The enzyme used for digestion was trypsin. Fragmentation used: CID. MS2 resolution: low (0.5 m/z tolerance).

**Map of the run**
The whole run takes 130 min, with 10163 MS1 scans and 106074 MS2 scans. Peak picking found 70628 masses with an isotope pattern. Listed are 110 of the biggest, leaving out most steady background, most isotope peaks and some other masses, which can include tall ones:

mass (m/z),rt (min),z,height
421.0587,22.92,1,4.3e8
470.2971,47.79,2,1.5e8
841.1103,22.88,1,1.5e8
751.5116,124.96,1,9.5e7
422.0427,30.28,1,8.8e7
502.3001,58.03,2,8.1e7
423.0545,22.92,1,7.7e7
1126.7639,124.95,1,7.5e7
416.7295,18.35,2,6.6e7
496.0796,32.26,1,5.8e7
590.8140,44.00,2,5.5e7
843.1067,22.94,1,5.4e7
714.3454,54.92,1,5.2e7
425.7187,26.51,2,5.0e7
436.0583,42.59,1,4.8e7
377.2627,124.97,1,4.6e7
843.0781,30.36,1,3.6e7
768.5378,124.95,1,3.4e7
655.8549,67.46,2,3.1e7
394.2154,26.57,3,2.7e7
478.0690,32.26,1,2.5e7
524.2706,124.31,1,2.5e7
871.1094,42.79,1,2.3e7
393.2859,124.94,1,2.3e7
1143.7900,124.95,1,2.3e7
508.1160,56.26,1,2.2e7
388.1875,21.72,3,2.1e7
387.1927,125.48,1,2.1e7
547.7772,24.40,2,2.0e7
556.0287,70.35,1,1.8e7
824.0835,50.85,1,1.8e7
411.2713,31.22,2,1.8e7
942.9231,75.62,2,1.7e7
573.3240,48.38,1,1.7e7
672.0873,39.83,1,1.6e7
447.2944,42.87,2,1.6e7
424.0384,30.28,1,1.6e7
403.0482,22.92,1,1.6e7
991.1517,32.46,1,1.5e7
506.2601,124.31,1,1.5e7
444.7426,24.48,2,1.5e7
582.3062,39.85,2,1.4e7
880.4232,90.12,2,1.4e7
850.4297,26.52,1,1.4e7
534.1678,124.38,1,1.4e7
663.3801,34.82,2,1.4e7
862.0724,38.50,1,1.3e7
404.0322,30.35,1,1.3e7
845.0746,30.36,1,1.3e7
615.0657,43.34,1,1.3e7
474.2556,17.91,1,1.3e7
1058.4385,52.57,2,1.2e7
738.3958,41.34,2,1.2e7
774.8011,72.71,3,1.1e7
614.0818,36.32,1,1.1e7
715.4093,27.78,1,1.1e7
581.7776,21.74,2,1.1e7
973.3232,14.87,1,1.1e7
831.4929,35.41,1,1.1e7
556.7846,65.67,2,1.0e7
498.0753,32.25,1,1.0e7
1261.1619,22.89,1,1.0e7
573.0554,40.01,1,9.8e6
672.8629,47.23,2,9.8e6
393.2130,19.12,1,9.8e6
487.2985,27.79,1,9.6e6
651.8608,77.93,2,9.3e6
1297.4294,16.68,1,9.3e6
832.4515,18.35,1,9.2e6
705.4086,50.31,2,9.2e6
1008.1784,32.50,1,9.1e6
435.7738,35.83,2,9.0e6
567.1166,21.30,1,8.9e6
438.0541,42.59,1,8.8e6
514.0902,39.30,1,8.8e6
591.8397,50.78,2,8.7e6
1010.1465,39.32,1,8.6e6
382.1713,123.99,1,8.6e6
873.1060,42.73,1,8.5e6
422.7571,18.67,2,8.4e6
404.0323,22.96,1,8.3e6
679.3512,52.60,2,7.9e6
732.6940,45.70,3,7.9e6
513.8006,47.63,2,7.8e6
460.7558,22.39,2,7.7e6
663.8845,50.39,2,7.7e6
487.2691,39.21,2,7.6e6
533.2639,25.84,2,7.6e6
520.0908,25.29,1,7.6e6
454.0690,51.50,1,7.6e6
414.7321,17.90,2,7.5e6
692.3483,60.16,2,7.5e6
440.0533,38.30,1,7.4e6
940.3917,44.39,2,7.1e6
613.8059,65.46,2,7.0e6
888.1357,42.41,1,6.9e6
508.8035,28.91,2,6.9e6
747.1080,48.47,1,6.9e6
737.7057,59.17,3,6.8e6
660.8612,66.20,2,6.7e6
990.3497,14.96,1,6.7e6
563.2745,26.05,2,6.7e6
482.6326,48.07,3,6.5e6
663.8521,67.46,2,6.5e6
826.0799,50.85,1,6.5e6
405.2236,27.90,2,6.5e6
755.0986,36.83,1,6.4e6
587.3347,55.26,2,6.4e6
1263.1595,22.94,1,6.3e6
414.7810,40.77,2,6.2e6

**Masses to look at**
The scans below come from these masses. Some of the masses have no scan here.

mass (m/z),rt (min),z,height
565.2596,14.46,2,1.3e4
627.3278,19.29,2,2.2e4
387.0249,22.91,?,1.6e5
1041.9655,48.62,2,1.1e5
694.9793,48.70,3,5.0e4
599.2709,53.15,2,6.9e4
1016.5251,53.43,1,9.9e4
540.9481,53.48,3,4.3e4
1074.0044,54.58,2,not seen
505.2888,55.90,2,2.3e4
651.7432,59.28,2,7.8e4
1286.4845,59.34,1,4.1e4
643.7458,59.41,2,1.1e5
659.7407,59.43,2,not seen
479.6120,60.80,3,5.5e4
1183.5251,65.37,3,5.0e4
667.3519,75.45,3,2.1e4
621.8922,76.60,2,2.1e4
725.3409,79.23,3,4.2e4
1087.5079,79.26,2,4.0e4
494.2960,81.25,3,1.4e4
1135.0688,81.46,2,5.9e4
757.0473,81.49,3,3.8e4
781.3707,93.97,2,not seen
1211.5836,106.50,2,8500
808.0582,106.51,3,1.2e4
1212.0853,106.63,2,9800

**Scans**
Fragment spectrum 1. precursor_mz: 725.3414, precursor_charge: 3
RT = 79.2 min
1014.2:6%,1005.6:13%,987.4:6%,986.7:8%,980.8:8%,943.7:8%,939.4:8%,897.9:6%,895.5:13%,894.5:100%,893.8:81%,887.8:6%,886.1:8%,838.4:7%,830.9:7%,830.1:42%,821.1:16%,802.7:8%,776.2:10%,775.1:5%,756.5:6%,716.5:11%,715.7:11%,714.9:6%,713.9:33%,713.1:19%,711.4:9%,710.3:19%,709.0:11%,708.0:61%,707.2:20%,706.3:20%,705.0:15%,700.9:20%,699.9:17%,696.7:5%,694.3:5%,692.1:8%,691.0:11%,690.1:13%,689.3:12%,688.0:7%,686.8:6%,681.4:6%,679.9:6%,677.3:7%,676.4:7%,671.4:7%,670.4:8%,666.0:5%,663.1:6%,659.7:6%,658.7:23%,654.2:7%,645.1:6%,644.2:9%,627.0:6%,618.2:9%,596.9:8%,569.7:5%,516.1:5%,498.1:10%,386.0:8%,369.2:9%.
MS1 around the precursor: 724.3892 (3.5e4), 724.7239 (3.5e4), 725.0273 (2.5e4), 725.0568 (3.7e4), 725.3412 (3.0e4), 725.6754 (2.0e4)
Candidate: EATDVFIWC[Carbamidomethyl]LTQSPESYK (prob. 90%)
Labelled peaks:
y6	710.3
y7	838.4
y8	939.4
y11^2	699.9
y12^2	756.5
y13^2	830.1
b5	516.1
b10^2	618.2
y13-H2O^2	821.1
b5-H2O	498.1
b17-H2O^2	1005.6
b7 or b13^2	776.2
y6 13C	711.4

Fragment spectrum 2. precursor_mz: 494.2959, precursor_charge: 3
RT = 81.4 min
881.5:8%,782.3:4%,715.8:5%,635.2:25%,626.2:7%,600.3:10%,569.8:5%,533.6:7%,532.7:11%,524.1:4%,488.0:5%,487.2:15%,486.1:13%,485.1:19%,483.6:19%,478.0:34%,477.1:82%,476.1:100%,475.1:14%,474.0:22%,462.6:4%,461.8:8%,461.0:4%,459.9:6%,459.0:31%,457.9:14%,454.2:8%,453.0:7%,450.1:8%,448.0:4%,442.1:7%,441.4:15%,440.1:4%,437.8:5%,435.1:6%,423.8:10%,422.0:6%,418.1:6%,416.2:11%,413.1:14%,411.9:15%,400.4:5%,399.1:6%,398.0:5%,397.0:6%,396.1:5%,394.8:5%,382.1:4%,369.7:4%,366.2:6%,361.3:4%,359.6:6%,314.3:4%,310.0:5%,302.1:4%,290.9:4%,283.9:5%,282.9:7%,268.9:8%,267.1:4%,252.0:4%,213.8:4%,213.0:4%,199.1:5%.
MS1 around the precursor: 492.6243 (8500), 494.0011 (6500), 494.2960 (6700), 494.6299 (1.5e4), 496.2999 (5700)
Candidate: LVTPEELVLALQR (prob. 90%)
Labelled peaks:
y3	416.2
y4	487.2
y5	600.3
y11^2	635.2
b3	314.3
b7	782.3
b8	881.5
b8^2	441.4

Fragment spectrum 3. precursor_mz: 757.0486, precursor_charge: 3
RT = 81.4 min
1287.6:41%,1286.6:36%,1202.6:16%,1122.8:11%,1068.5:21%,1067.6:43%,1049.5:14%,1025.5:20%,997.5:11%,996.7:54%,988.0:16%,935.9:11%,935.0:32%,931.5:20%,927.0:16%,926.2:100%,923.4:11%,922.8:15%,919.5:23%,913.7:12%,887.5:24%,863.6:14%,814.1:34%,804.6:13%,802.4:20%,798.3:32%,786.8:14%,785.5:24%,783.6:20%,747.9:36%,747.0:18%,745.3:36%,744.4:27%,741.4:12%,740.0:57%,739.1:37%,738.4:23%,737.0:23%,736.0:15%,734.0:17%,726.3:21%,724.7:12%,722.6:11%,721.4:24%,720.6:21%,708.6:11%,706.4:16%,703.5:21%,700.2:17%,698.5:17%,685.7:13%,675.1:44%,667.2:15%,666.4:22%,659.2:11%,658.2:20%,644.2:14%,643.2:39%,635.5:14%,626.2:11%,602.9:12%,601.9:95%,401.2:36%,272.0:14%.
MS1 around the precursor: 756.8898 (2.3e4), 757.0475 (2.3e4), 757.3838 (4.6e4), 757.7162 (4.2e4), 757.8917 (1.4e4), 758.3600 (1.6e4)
Candidate: NYFAFTPLLPSVTC[Carbamidomethyl]GTVEPR (prob. 99%)
Labelled peaks:
y2	272.0
y3	401.2
y8	919.5
y11	1202.6
y11^2	601.9
y15^2	814.1
y16^2	887.5
y18^2	996.7
b5	643.2
b6	744.4
b9	1067.6
b17^2	935.0
b9-H2O	1049.5
b17-H2O^2	926.2
b11^2 or b5-NH3	626.2
y12^2 or y6	658.2
b6-H2O or b13^2	726.3
b5 13C	644.2
b9 13C	1068.5

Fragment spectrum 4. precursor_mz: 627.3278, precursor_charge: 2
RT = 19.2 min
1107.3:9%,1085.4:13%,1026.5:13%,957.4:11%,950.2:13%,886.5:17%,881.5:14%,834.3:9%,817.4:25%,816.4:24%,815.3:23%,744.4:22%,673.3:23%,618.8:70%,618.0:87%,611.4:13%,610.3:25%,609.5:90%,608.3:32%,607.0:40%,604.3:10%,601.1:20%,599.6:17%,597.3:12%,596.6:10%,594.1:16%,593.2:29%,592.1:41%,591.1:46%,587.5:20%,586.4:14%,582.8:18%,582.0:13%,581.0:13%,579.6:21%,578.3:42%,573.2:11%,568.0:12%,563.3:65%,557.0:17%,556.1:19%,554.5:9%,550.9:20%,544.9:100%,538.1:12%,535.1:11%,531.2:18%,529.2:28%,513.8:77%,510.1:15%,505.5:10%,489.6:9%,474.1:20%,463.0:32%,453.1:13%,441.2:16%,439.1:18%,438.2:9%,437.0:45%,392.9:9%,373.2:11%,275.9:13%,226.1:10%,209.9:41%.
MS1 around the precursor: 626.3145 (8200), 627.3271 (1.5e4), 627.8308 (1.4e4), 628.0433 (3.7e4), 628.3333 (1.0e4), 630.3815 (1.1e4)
Candidate: APQAAAAAQTPEK (prob. 99%)
Labelled peaks:
y2	275.9
y3	373.2
y4	474.1
y6	673.3
y7	744.4
y8	815.3
y9	886.5
y10	957.4
y11	1085.4
b5	439.1
b6	510.1
b10	881.5
b12	1107.3
b7-H2O	563.3
prec-H2O^2	618.0

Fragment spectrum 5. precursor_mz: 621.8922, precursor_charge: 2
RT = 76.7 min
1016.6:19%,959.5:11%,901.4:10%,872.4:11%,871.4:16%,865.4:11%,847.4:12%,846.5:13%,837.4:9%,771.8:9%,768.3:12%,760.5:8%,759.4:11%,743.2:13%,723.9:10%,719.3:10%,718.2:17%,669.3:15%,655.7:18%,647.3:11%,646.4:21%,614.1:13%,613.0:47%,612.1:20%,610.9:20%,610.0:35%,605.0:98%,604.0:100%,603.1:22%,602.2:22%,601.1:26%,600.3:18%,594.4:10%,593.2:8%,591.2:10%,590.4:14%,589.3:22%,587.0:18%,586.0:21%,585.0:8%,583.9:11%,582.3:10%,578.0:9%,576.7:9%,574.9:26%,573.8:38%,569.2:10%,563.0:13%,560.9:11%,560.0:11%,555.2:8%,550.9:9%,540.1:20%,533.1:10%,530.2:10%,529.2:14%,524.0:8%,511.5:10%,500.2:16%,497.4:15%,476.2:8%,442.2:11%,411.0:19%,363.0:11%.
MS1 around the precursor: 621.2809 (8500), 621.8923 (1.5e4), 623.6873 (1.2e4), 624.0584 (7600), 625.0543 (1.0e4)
Candidate: LLGLSLGLLSTR (prob. 60%); else ILGLSLGLLSTR (prob. 30%)
The I/L forms fit the peaks equally well.
Labelled peaks under the best match:
y3	363.0
y4	476.2
y5	589.3
y6	646.4
y7	759.4
y8	846.5
y9	959.5
y10	1016.6
prec-H2O^2	613.0
y6 13C	647.3

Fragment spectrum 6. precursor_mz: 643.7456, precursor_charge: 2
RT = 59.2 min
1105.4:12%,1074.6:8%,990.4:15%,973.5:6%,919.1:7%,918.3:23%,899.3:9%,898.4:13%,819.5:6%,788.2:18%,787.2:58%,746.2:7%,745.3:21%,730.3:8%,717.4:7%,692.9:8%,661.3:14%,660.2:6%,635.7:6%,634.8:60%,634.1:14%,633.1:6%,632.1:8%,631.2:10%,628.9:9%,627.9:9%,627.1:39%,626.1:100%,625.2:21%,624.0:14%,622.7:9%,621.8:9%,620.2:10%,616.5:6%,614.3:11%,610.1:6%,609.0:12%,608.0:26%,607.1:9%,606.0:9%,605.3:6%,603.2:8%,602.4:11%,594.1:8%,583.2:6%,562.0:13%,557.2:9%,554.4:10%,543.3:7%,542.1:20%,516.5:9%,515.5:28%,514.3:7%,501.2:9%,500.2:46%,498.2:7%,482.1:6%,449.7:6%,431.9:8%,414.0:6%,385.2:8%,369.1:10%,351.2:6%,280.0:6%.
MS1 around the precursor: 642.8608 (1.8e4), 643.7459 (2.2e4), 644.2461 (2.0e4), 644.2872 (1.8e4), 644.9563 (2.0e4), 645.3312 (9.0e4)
Candidate: EAPAMGGMGGMDY (prob. 99%)
Labelled peaks:
y5	542.1
y7	730.3
y8	787.2
y9	918.3
b4	369.1
b5	500.2
b6	557.2
b7	614.3
b8	745.3
b11	990.4
b12	1105.4
b4-H2O	351.2
b5-H2O	482.1
prec-H2O^2	634.8
b5 13C	501.2
y5 13C	543.3
b8 13C	746.2
y8 13C	788.2
y9 13C	919.1

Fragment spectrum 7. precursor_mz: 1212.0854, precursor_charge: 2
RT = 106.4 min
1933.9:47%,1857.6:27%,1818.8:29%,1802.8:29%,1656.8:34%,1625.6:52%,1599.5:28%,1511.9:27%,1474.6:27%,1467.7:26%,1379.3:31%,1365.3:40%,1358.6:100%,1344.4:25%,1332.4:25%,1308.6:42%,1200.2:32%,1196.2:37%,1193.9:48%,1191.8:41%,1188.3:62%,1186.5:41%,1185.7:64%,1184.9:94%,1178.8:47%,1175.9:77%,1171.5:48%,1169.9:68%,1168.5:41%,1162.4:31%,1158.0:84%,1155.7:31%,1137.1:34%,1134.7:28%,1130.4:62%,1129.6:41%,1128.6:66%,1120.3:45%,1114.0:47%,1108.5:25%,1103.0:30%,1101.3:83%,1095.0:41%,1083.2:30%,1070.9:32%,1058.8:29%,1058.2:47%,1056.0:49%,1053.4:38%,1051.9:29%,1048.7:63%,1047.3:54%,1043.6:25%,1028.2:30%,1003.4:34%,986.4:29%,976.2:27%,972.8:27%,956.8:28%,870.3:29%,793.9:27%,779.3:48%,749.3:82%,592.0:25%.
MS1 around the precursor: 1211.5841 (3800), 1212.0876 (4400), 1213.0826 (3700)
Candidate: GVDLDALLDMSTDDLVQMFPAR selected as M+1 (prob. 45%)
Labelled peaks:
y6	749.3
y12	1379.3
y14	1625.6
y15^2	870.3
b10	1043.6
b11	1130.4
b8-H2O	779.3

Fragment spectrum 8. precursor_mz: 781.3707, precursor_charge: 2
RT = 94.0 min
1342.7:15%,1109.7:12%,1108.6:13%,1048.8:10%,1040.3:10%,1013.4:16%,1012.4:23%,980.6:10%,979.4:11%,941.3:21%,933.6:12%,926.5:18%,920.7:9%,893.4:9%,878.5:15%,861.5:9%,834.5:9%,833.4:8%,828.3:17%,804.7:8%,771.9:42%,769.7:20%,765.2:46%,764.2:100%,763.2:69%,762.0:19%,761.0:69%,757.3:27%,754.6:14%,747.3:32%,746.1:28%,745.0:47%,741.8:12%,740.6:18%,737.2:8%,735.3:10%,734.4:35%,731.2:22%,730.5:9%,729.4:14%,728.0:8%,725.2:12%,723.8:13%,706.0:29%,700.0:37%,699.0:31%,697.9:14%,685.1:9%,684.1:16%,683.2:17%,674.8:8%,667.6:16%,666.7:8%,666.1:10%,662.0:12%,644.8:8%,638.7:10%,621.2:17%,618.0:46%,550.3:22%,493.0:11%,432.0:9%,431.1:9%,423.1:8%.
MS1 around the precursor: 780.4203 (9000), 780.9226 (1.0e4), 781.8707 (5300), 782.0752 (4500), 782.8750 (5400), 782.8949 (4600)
Candidate: [Acetyl]-ANIDMAAVLADMER (prob. 90%)
Labelled peaks:
y4	550.3
y5	621.2
y6	734.4
y7	833.4
b7	729.4
b8	828.3
b9	941.3
b10	1012.4
prec-H2O^2	771.9
y6 13C	735.3
b10 13C	1013.4

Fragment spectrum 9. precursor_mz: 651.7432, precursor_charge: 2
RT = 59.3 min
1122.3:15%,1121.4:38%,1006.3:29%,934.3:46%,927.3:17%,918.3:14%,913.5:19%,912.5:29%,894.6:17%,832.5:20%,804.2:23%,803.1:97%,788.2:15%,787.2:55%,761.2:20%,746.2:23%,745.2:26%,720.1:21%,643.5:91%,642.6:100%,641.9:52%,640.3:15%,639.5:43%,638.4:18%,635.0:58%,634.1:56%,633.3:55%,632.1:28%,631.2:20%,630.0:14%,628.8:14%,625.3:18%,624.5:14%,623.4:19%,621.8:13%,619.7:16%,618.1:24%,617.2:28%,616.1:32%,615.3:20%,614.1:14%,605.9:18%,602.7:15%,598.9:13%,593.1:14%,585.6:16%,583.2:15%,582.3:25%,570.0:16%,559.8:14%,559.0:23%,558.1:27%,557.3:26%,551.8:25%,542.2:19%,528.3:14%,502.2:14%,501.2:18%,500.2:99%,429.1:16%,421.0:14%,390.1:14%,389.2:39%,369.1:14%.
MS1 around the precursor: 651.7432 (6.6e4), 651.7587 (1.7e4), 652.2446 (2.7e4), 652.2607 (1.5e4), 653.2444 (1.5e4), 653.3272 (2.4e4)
Against scan 6, this peptide measures about 16.00 Da heavier. The peaks in common include that scan's b4, b5, b6 and b8. Moved by the same mass: that scan's b11 to 1006.3, b12 to 1121.4, y5 to 558.1, y7 to 746.2, y8 to 803.1.
Candidate: EAPAMGGMGGM[Oxidation]DY (prob. 55%); else EAPAMGGM[Oxidation]GGMDY (prob. 40%)
These differ only in where the modification sits.
Labelled peaks under the best match:
y4	501.2
y5	558.1
y7	746.2
y8	803.1
y9	934.3
b4	369.1
b5	500.2
b6	557.3
b8	745.2
b11	1006.3
b12	1121.4
prec-H2O^2	642.6
y8 13C	804.2
b12 13C	1122.3

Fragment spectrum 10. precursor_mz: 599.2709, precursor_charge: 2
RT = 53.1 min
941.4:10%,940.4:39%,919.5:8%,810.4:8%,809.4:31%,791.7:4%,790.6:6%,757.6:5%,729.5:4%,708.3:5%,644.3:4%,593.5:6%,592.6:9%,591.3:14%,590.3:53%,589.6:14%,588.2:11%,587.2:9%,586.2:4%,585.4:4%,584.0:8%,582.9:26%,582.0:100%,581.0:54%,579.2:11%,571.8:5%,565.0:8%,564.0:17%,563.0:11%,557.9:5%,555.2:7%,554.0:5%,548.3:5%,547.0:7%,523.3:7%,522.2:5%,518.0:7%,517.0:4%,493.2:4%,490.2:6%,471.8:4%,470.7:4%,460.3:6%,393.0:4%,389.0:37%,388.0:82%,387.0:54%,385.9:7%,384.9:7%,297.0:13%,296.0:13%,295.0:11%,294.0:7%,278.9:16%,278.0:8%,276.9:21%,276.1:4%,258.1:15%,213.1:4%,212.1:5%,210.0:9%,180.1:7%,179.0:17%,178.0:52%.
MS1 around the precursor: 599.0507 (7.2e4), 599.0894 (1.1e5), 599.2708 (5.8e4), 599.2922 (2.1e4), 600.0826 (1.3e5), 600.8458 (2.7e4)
Candidate: AWMTDAEFAR (prob. 99%)
Labelled peaks:
y3	393.0
y4	522.2
y6	708.3
y7	809.4
y8	940.4
y8^2	470.7
y9^2	564.0
b2	258.1
b4	490.2
b5-H2O	587.2
prec-H2O^2	590.3
y7 13C	810.4
y8 13C	941.4

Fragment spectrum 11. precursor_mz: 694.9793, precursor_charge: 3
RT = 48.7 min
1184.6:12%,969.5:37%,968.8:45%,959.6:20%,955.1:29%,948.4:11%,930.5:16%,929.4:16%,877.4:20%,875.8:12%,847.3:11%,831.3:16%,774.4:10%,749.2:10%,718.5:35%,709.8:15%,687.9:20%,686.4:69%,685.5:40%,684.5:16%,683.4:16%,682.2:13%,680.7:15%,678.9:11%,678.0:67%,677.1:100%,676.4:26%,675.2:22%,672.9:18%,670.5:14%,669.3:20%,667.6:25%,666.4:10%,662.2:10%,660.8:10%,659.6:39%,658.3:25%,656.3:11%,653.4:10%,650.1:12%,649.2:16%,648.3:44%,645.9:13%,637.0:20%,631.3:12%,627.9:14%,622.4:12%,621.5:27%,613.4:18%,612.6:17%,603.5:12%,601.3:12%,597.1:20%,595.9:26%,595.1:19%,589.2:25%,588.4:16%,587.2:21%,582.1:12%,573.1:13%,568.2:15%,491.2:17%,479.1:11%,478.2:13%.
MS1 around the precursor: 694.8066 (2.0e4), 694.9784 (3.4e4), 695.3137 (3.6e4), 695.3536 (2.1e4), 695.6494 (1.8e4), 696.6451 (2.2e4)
Candidate: YNQLETQEEAQEETGWK (prob. 90%)
Labelled peaks:
y4	491.2
y8	948.4
y12^2	718.5
b5	648.3
b9^2	568.2
b14^2	847.3
b16^2	968.8
b5-NH3	631.3
y6 or b6	749.2
y7 or b7	877.4
b5 13C	649.2

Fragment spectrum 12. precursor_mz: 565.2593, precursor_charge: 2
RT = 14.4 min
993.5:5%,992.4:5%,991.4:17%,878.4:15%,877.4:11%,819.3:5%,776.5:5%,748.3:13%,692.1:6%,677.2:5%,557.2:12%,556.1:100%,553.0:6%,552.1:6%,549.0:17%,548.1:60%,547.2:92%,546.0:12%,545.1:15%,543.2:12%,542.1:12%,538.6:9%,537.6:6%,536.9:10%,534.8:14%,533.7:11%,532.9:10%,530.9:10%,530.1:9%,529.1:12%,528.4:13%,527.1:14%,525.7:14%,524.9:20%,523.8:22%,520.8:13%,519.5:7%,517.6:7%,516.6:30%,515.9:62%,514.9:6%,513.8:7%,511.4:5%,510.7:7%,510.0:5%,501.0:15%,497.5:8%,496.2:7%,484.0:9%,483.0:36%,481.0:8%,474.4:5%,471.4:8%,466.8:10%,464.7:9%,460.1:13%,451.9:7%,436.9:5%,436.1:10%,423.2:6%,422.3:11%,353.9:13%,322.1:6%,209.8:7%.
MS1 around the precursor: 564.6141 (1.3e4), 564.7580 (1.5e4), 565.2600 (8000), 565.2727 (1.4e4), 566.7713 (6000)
Candidate: HNEAAAIC[Carbamidomethyl]DK selected as M+1 (prob. 98%)
Labelled peaks:
y3	422.3
y6	677.2
y7	748.3
y8	877.4
y9	991.4
y9^2	496.2
b4	451.9
prec-H2O^2	556.1
y9 13C	992.4

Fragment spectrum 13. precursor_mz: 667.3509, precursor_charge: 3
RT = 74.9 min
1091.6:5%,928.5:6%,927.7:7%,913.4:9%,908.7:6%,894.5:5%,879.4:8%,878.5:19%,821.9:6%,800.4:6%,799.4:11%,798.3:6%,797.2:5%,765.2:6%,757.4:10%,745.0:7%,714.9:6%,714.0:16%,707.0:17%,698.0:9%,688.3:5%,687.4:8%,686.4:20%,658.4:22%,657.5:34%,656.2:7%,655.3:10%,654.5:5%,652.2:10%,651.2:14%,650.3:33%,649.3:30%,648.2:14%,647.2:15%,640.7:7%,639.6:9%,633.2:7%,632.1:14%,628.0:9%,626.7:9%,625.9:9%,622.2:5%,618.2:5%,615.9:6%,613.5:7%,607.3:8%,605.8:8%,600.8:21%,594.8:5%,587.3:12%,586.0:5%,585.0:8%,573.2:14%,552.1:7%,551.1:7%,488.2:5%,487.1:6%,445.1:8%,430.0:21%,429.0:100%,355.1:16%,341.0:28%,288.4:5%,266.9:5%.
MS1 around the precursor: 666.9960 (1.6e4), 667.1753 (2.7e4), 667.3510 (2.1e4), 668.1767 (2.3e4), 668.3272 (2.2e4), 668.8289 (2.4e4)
Candidate: FHFEPSPMQVLVTELPK selected as M+1 (prob. 99%)
Labelled peaks:
y5	587.3
y6	686.4
y7	799.4
y11^2	628.0
b8^2	487.1
b10^2	600.8
b11^2	657.5
b12^2	707.0
b13^2	757.4
b14^2	821.9
b15^2	878.5
b12-H2O^2	698.0
y6 13C	687.4
y7 13C	800.4

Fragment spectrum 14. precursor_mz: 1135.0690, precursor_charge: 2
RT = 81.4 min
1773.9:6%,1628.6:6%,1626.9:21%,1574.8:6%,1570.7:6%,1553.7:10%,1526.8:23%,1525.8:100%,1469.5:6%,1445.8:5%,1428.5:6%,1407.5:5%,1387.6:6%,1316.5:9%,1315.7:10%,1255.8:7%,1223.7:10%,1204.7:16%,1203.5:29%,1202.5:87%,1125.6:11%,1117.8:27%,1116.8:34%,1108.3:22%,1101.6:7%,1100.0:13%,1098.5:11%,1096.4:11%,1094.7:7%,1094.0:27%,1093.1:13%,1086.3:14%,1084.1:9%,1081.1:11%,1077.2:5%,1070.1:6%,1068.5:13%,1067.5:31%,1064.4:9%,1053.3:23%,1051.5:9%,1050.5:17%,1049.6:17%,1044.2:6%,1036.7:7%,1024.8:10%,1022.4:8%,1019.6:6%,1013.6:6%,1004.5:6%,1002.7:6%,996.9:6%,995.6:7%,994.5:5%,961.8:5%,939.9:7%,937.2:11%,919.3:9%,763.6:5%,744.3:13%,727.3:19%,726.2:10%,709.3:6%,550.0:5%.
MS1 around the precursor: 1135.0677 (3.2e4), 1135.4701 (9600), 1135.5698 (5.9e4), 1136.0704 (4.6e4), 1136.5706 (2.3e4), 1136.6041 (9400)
The same neutral mass as scan 3, at another charge and at about the same time. Shared peaks include that scan's b6, b9, y8 and y11.
Candidate: NYFAFTPLLPSVTC[Carbamidomethyl]GTVEPR (prob. 90%)
Labelled peaks:
y8	919.3
y11	1202.5
y12	1315.7
y14	1525.8
y14^2	763.6
y15	1626.9
y16	1773.9
b6	744.3
b9	1067.5
b6-H2O	726.2
b6-NH3	727.3
b9-H2O	1049.6
a11	1223.7
b9 13C	1068.5
y11 13C	1203.5
y12 13C	1316.5
y14 13C	1526.8

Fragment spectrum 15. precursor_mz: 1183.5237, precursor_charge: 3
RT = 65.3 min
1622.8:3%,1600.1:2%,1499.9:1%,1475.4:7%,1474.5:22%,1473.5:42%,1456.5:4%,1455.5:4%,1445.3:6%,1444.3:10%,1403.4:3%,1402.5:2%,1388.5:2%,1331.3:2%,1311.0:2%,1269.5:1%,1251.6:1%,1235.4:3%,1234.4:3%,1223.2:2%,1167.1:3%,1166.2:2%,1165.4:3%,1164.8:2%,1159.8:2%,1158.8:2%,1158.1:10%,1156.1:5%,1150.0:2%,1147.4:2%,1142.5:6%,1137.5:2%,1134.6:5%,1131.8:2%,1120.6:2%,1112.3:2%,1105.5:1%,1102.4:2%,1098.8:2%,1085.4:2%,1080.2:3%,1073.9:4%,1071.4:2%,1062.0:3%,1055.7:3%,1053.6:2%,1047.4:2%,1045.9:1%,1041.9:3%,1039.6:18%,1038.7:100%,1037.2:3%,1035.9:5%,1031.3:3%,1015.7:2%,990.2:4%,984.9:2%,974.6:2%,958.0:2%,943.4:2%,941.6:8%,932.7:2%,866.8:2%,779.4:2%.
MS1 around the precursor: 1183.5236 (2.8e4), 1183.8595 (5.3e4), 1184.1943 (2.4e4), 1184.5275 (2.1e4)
Candidate: SAAHDDDDDYEPAAPPPPPAGEDDEPINVVFTGK (prob. 90%)
Labelled peaks:
y18^2	941.6
y19^2	990.2
y20^2	1038.7
y23^2	1158.1
b11	1234.4
b14	1473.5
b31^2	1622.8
b14-H2O	1455.5
b14 13C	1474.5

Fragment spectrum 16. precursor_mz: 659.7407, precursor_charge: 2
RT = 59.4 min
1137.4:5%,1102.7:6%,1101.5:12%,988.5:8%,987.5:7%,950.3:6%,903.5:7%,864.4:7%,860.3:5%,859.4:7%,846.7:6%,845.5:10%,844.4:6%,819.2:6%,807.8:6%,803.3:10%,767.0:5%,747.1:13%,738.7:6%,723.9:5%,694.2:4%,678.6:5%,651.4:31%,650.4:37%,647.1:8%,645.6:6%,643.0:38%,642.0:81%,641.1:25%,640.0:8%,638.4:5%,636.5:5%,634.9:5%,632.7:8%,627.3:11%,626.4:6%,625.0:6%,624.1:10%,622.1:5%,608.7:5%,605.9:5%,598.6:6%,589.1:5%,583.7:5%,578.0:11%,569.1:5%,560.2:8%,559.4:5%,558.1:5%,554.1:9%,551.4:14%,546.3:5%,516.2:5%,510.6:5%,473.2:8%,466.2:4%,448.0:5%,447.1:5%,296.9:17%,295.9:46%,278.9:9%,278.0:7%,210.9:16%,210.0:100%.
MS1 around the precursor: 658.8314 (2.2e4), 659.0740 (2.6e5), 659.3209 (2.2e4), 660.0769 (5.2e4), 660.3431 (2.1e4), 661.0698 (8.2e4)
Candidate: EAPAM[Oxidation]GGMGGM[Oxidation]DY (prob. 45%); else EAPAM[Oxidation]GGM[Oxidation]GGMDY (prob. 25%); else EAPAMGGM[Oxidation]GGM[Oxidation]DY (prob. 20%)
These differ only in where the modification sits.
Labelled peaks under the best match:
y5	558.1
y8	803.3
y9	950.3
b5	516.2
b12	1137.4
prec-H2O^2	650.4

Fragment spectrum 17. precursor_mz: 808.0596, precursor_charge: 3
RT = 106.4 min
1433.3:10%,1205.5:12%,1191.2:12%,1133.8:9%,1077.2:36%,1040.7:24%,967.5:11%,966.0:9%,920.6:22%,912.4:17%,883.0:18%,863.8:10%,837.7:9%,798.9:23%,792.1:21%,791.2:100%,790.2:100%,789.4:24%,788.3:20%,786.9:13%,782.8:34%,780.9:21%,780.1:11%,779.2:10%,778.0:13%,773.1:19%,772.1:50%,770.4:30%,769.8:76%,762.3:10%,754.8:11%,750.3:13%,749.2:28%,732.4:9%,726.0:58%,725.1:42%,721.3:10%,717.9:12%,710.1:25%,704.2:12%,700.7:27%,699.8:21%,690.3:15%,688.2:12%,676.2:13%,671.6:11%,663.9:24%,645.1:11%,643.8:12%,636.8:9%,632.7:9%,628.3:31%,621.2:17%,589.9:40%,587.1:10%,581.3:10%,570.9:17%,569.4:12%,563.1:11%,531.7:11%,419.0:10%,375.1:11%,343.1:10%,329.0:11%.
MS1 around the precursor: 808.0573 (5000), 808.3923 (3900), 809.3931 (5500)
Candidate: GVDLDALLDMSTDDLVQMFPAR (prob. 90%)
Labelled peaks:
y3	343.1
y5	621.2
y6	749.2
y12^2	690.3
y20^2	1133.8
b9	912.4
b15^2	788.3
b16^2	837.7
b19^2	1040.7
y6-NH3	732.4
y6 13C	750.3

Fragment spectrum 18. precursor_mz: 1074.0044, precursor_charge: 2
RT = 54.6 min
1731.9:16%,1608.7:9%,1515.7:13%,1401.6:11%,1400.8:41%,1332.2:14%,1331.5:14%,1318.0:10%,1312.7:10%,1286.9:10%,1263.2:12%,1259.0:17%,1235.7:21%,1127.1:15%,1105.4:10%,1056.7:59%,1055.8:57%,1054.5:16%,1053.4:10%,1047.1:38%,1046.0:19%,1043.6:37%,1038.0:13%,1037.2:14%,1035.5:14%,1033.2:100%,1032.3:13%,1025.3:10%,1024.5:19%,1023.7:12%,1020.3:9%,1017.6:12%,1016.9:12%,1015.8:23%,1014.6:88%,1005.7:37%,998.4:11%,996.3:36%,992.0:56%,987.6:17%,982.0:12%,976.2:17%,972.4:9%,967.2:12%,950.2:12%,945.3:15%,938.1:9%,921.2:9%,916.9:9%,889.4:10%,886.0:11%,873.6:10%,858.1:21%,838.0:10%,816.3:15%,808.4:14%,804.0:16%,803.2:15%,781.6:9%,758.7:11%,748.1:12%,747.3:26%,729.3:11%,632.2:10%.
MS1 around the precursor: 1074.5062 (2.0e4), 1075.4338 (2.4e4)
Candidate: FTHFVDPAGASSGGPSGASPSLT (prob. 90%)
Labelled peaks:
y10	873.6
y12	1017.6
y17	1400.8
y21^2	950.2
b6	747.3
b9	972.4
b10	1043.6
b14	1331.5
b22^2	1014.6
b6-H2O	729.3
y7 or b5	632.2
y9 or a7	816.3
y18 or b16	1515.7
y17 13C	1401.6

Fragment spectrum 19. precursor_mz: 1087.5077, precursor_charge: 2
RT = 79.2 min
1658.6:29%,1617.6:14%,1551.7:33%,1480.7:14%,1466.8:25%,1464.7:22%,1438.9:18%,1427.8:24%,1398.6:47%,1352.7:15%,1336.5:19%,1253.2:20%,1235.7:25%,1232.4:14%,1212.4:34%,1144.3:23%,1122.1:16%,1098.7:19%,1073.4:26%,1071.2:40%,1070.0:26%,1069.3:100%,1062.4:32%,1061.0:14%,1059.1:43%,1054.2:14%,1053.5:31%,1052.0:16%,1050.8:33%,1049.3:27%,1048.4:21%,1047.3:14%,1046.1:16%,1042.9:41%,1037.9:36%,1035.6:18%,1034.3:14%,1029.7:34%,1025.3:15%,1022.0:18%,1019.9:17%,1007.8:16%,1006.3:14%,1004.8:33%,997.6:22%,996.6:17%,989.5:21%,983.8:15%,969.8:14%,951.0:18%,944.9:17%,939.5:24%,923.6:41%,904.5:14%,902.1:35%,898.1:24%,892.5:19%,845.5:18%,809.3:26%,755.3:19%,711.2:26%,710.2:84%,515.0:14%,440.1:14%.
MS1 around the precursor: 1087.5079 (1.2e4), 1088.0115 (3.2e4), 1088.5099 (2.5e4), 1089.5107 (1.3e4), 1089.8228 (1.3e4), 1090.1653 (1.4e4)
Candidate: EATDVFIWC[Carbamidomethyl]LTQSPESYK (prob. 90%)
Labelled peaks:
y6	710.2
y8	939.5
y10	1212.4
y11	1398.6
y13	1658.6
b10	1235.7
b11	1336.5
b12	1464.7
b13	1551.7
y6 13C	711.2

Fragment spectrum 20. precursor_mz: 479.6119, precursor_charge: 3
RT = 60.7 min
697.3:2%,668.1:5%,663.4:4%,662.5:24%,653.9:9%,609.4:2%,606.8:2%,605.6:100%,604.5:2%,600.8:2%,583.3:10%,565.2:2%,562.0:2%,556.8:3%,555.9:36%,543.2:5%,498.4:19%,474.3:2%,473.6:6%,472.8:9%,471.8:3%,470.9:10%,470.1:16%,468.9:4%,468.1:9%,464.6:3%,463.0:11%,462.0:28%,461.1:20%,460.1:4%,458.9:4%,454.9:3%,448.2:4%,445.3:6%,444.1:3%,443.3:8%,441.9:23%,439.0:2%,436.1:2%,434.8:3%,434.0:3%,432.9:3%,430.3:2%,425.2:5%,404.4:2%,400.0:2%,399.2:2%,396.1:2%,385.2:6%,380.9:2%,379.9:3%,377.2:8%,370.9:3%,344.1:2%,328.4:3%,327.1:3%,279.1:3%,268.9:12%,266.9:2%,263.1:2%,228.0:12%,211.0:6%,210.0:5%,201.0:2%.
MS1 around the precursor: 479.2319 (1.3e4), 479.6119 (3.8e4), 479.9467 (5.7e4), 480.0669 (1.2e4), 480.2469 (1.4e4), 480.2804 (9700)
Candidate: LNVDLLILGSHSR (prob. 99%)
Labelled peaks:
y5	543.2
y9^2	498.4
y10^2	555.9
y11^2	605.6
y12^2	662.5
b2	228.0
b3	327.1
y4-H2O	468.1

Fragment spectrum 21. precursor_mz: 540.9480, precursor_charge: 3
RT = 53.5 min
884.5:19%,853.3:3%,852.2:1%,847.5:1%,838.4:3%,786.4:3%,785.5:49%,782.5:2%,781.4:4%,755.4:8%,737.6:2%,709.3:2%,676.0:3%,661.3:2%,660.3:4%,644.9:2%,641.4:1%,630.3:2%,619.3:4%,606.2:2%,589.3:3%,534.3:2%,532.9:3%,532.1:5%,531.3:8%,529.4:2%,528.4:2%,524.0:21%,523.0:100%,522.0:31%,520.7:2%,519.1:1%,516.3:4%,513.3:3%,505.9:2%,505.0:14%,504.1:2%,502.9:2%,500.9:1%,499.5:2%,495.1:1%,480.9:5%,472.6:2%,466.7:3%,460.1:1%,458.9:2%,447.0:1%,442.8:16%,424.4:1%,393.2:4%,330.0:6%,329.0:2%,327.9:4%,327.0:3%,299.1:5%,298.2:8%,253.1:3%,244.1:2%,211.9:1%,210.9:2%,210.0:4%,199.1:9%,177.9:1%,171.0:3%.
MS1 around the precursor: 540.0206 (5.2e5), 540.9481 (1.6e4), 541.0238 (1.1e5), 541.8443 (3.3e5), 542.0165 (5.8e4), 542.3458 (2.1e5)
Candidate: FKDLVDEIAEQQGK selected as M+1 (prob. 80%)
Labelled peaks:
y5	589.3
y6	660.3
b8^2	480.9
b9^2	516.3
b11^2	644.9
y8-H2O	884.5
y8-H2O^2	442.8
y6 13C	661.3

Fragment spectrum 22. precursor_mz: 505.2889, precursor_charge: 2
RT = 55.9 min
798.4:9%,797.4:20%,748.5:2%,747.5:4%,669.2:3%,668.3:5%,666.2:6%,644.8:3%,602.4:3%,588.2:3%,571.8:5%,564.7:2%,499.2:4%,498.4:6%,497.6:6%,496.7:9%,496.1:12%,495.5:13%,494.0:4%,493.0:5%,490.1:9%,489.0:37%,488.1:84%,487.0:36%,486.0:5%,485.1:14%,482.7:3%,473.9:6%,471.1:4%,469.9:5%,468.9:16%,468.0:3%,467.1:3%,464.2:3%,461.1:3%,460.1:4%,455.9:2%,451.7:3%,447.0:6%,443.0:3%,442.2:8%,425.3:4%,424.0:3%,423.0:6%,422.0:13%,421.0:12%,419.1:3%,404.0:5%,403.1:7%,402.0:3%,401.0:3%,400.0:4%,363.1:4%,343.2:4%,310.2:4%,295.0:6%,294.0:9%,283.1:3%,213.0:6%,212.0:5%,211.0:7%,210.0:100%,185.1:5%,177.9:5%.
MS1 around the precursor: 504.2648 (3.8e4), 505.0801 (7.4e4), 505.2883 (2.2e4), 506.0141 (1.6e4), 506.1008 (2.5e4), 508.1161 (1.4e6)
Candidate: VIEFVQFK (prob. 98%)
Labelled peaks:
y2	294.0
y3	422.0
y5	668.3
y6	797.4
b2	213.0
b5	588.2
a2	185.1
prec-H2O^2	496.1
y5 13C	669.2
y6 13C	798.4

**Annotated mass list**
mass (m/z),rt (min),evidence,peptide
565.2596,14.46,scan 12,HNEAAAIC[Carbamidomethyl]DK selected as M+1
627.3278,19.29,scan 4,APQAAAAAQTPEK
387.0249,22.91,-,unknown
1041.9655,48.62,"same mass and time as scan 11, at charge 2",YNQLETQEEAQEETGWK
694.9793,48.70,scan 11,YNQLETQEEAQEETGWK
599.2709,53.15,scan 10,AWMTDAEFAR
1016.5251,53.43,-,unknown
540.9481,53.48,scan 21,FKDLVDEIAEQQGK selected as M+1 (uncertain)
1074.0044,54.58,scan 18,FTHFVDPAGASSGGPSGASPSLT
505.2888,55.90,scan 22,VIEFVQFK
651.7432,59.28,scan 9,EAPAMGGMGGM[Oxidation]DY (site uncertain)
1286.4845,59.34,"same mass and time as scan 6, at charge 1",EAPAMGGMGGMDY
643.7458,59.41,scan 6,EAPAMGGMGGMDY
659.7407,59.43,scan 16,EAPAM[Oxidation]GGMGGM[Oxidation]DY (site uncertain)
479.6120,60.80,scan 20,LNVDLLILGSHSR
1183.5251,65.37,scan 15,SAAHDDDDDYEPAAPPPPPAGEDDEPINVVFTGK
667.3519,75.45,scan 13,FHFEPSPMQVLVTELPK selected as M+1
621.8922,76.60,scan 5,LLGLSLGLLSTR (I or L uncertain)
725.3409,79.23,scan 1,EATDVFIWC[Carbamidomethyl]LTQSPESYK
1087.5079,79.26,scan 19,EATDVFIWC[Carbamidomethyl]LTQSPESYK
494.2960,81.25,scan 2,LVTPEELVLALQR
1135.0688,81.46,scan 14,NYFAFTPLLPSVTC[Carbamidomethyl]GTVEPR
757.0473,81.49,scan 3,NYFAFTPLLPSVTC[Carbamidomethyl]GTVEPR
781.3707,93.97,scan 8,[Acetyl]-ANIDMAAVLADMER
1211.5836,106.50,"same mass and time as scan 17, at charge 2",GVDLDALLDMSTDDLVQMFPAR
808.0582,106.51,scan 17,GVDLDALLDMSTDDLVQMFPAR
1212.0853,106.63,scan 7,GVDLDALLDMSTDDLVQMFPAR selected as M+1 (only a guess)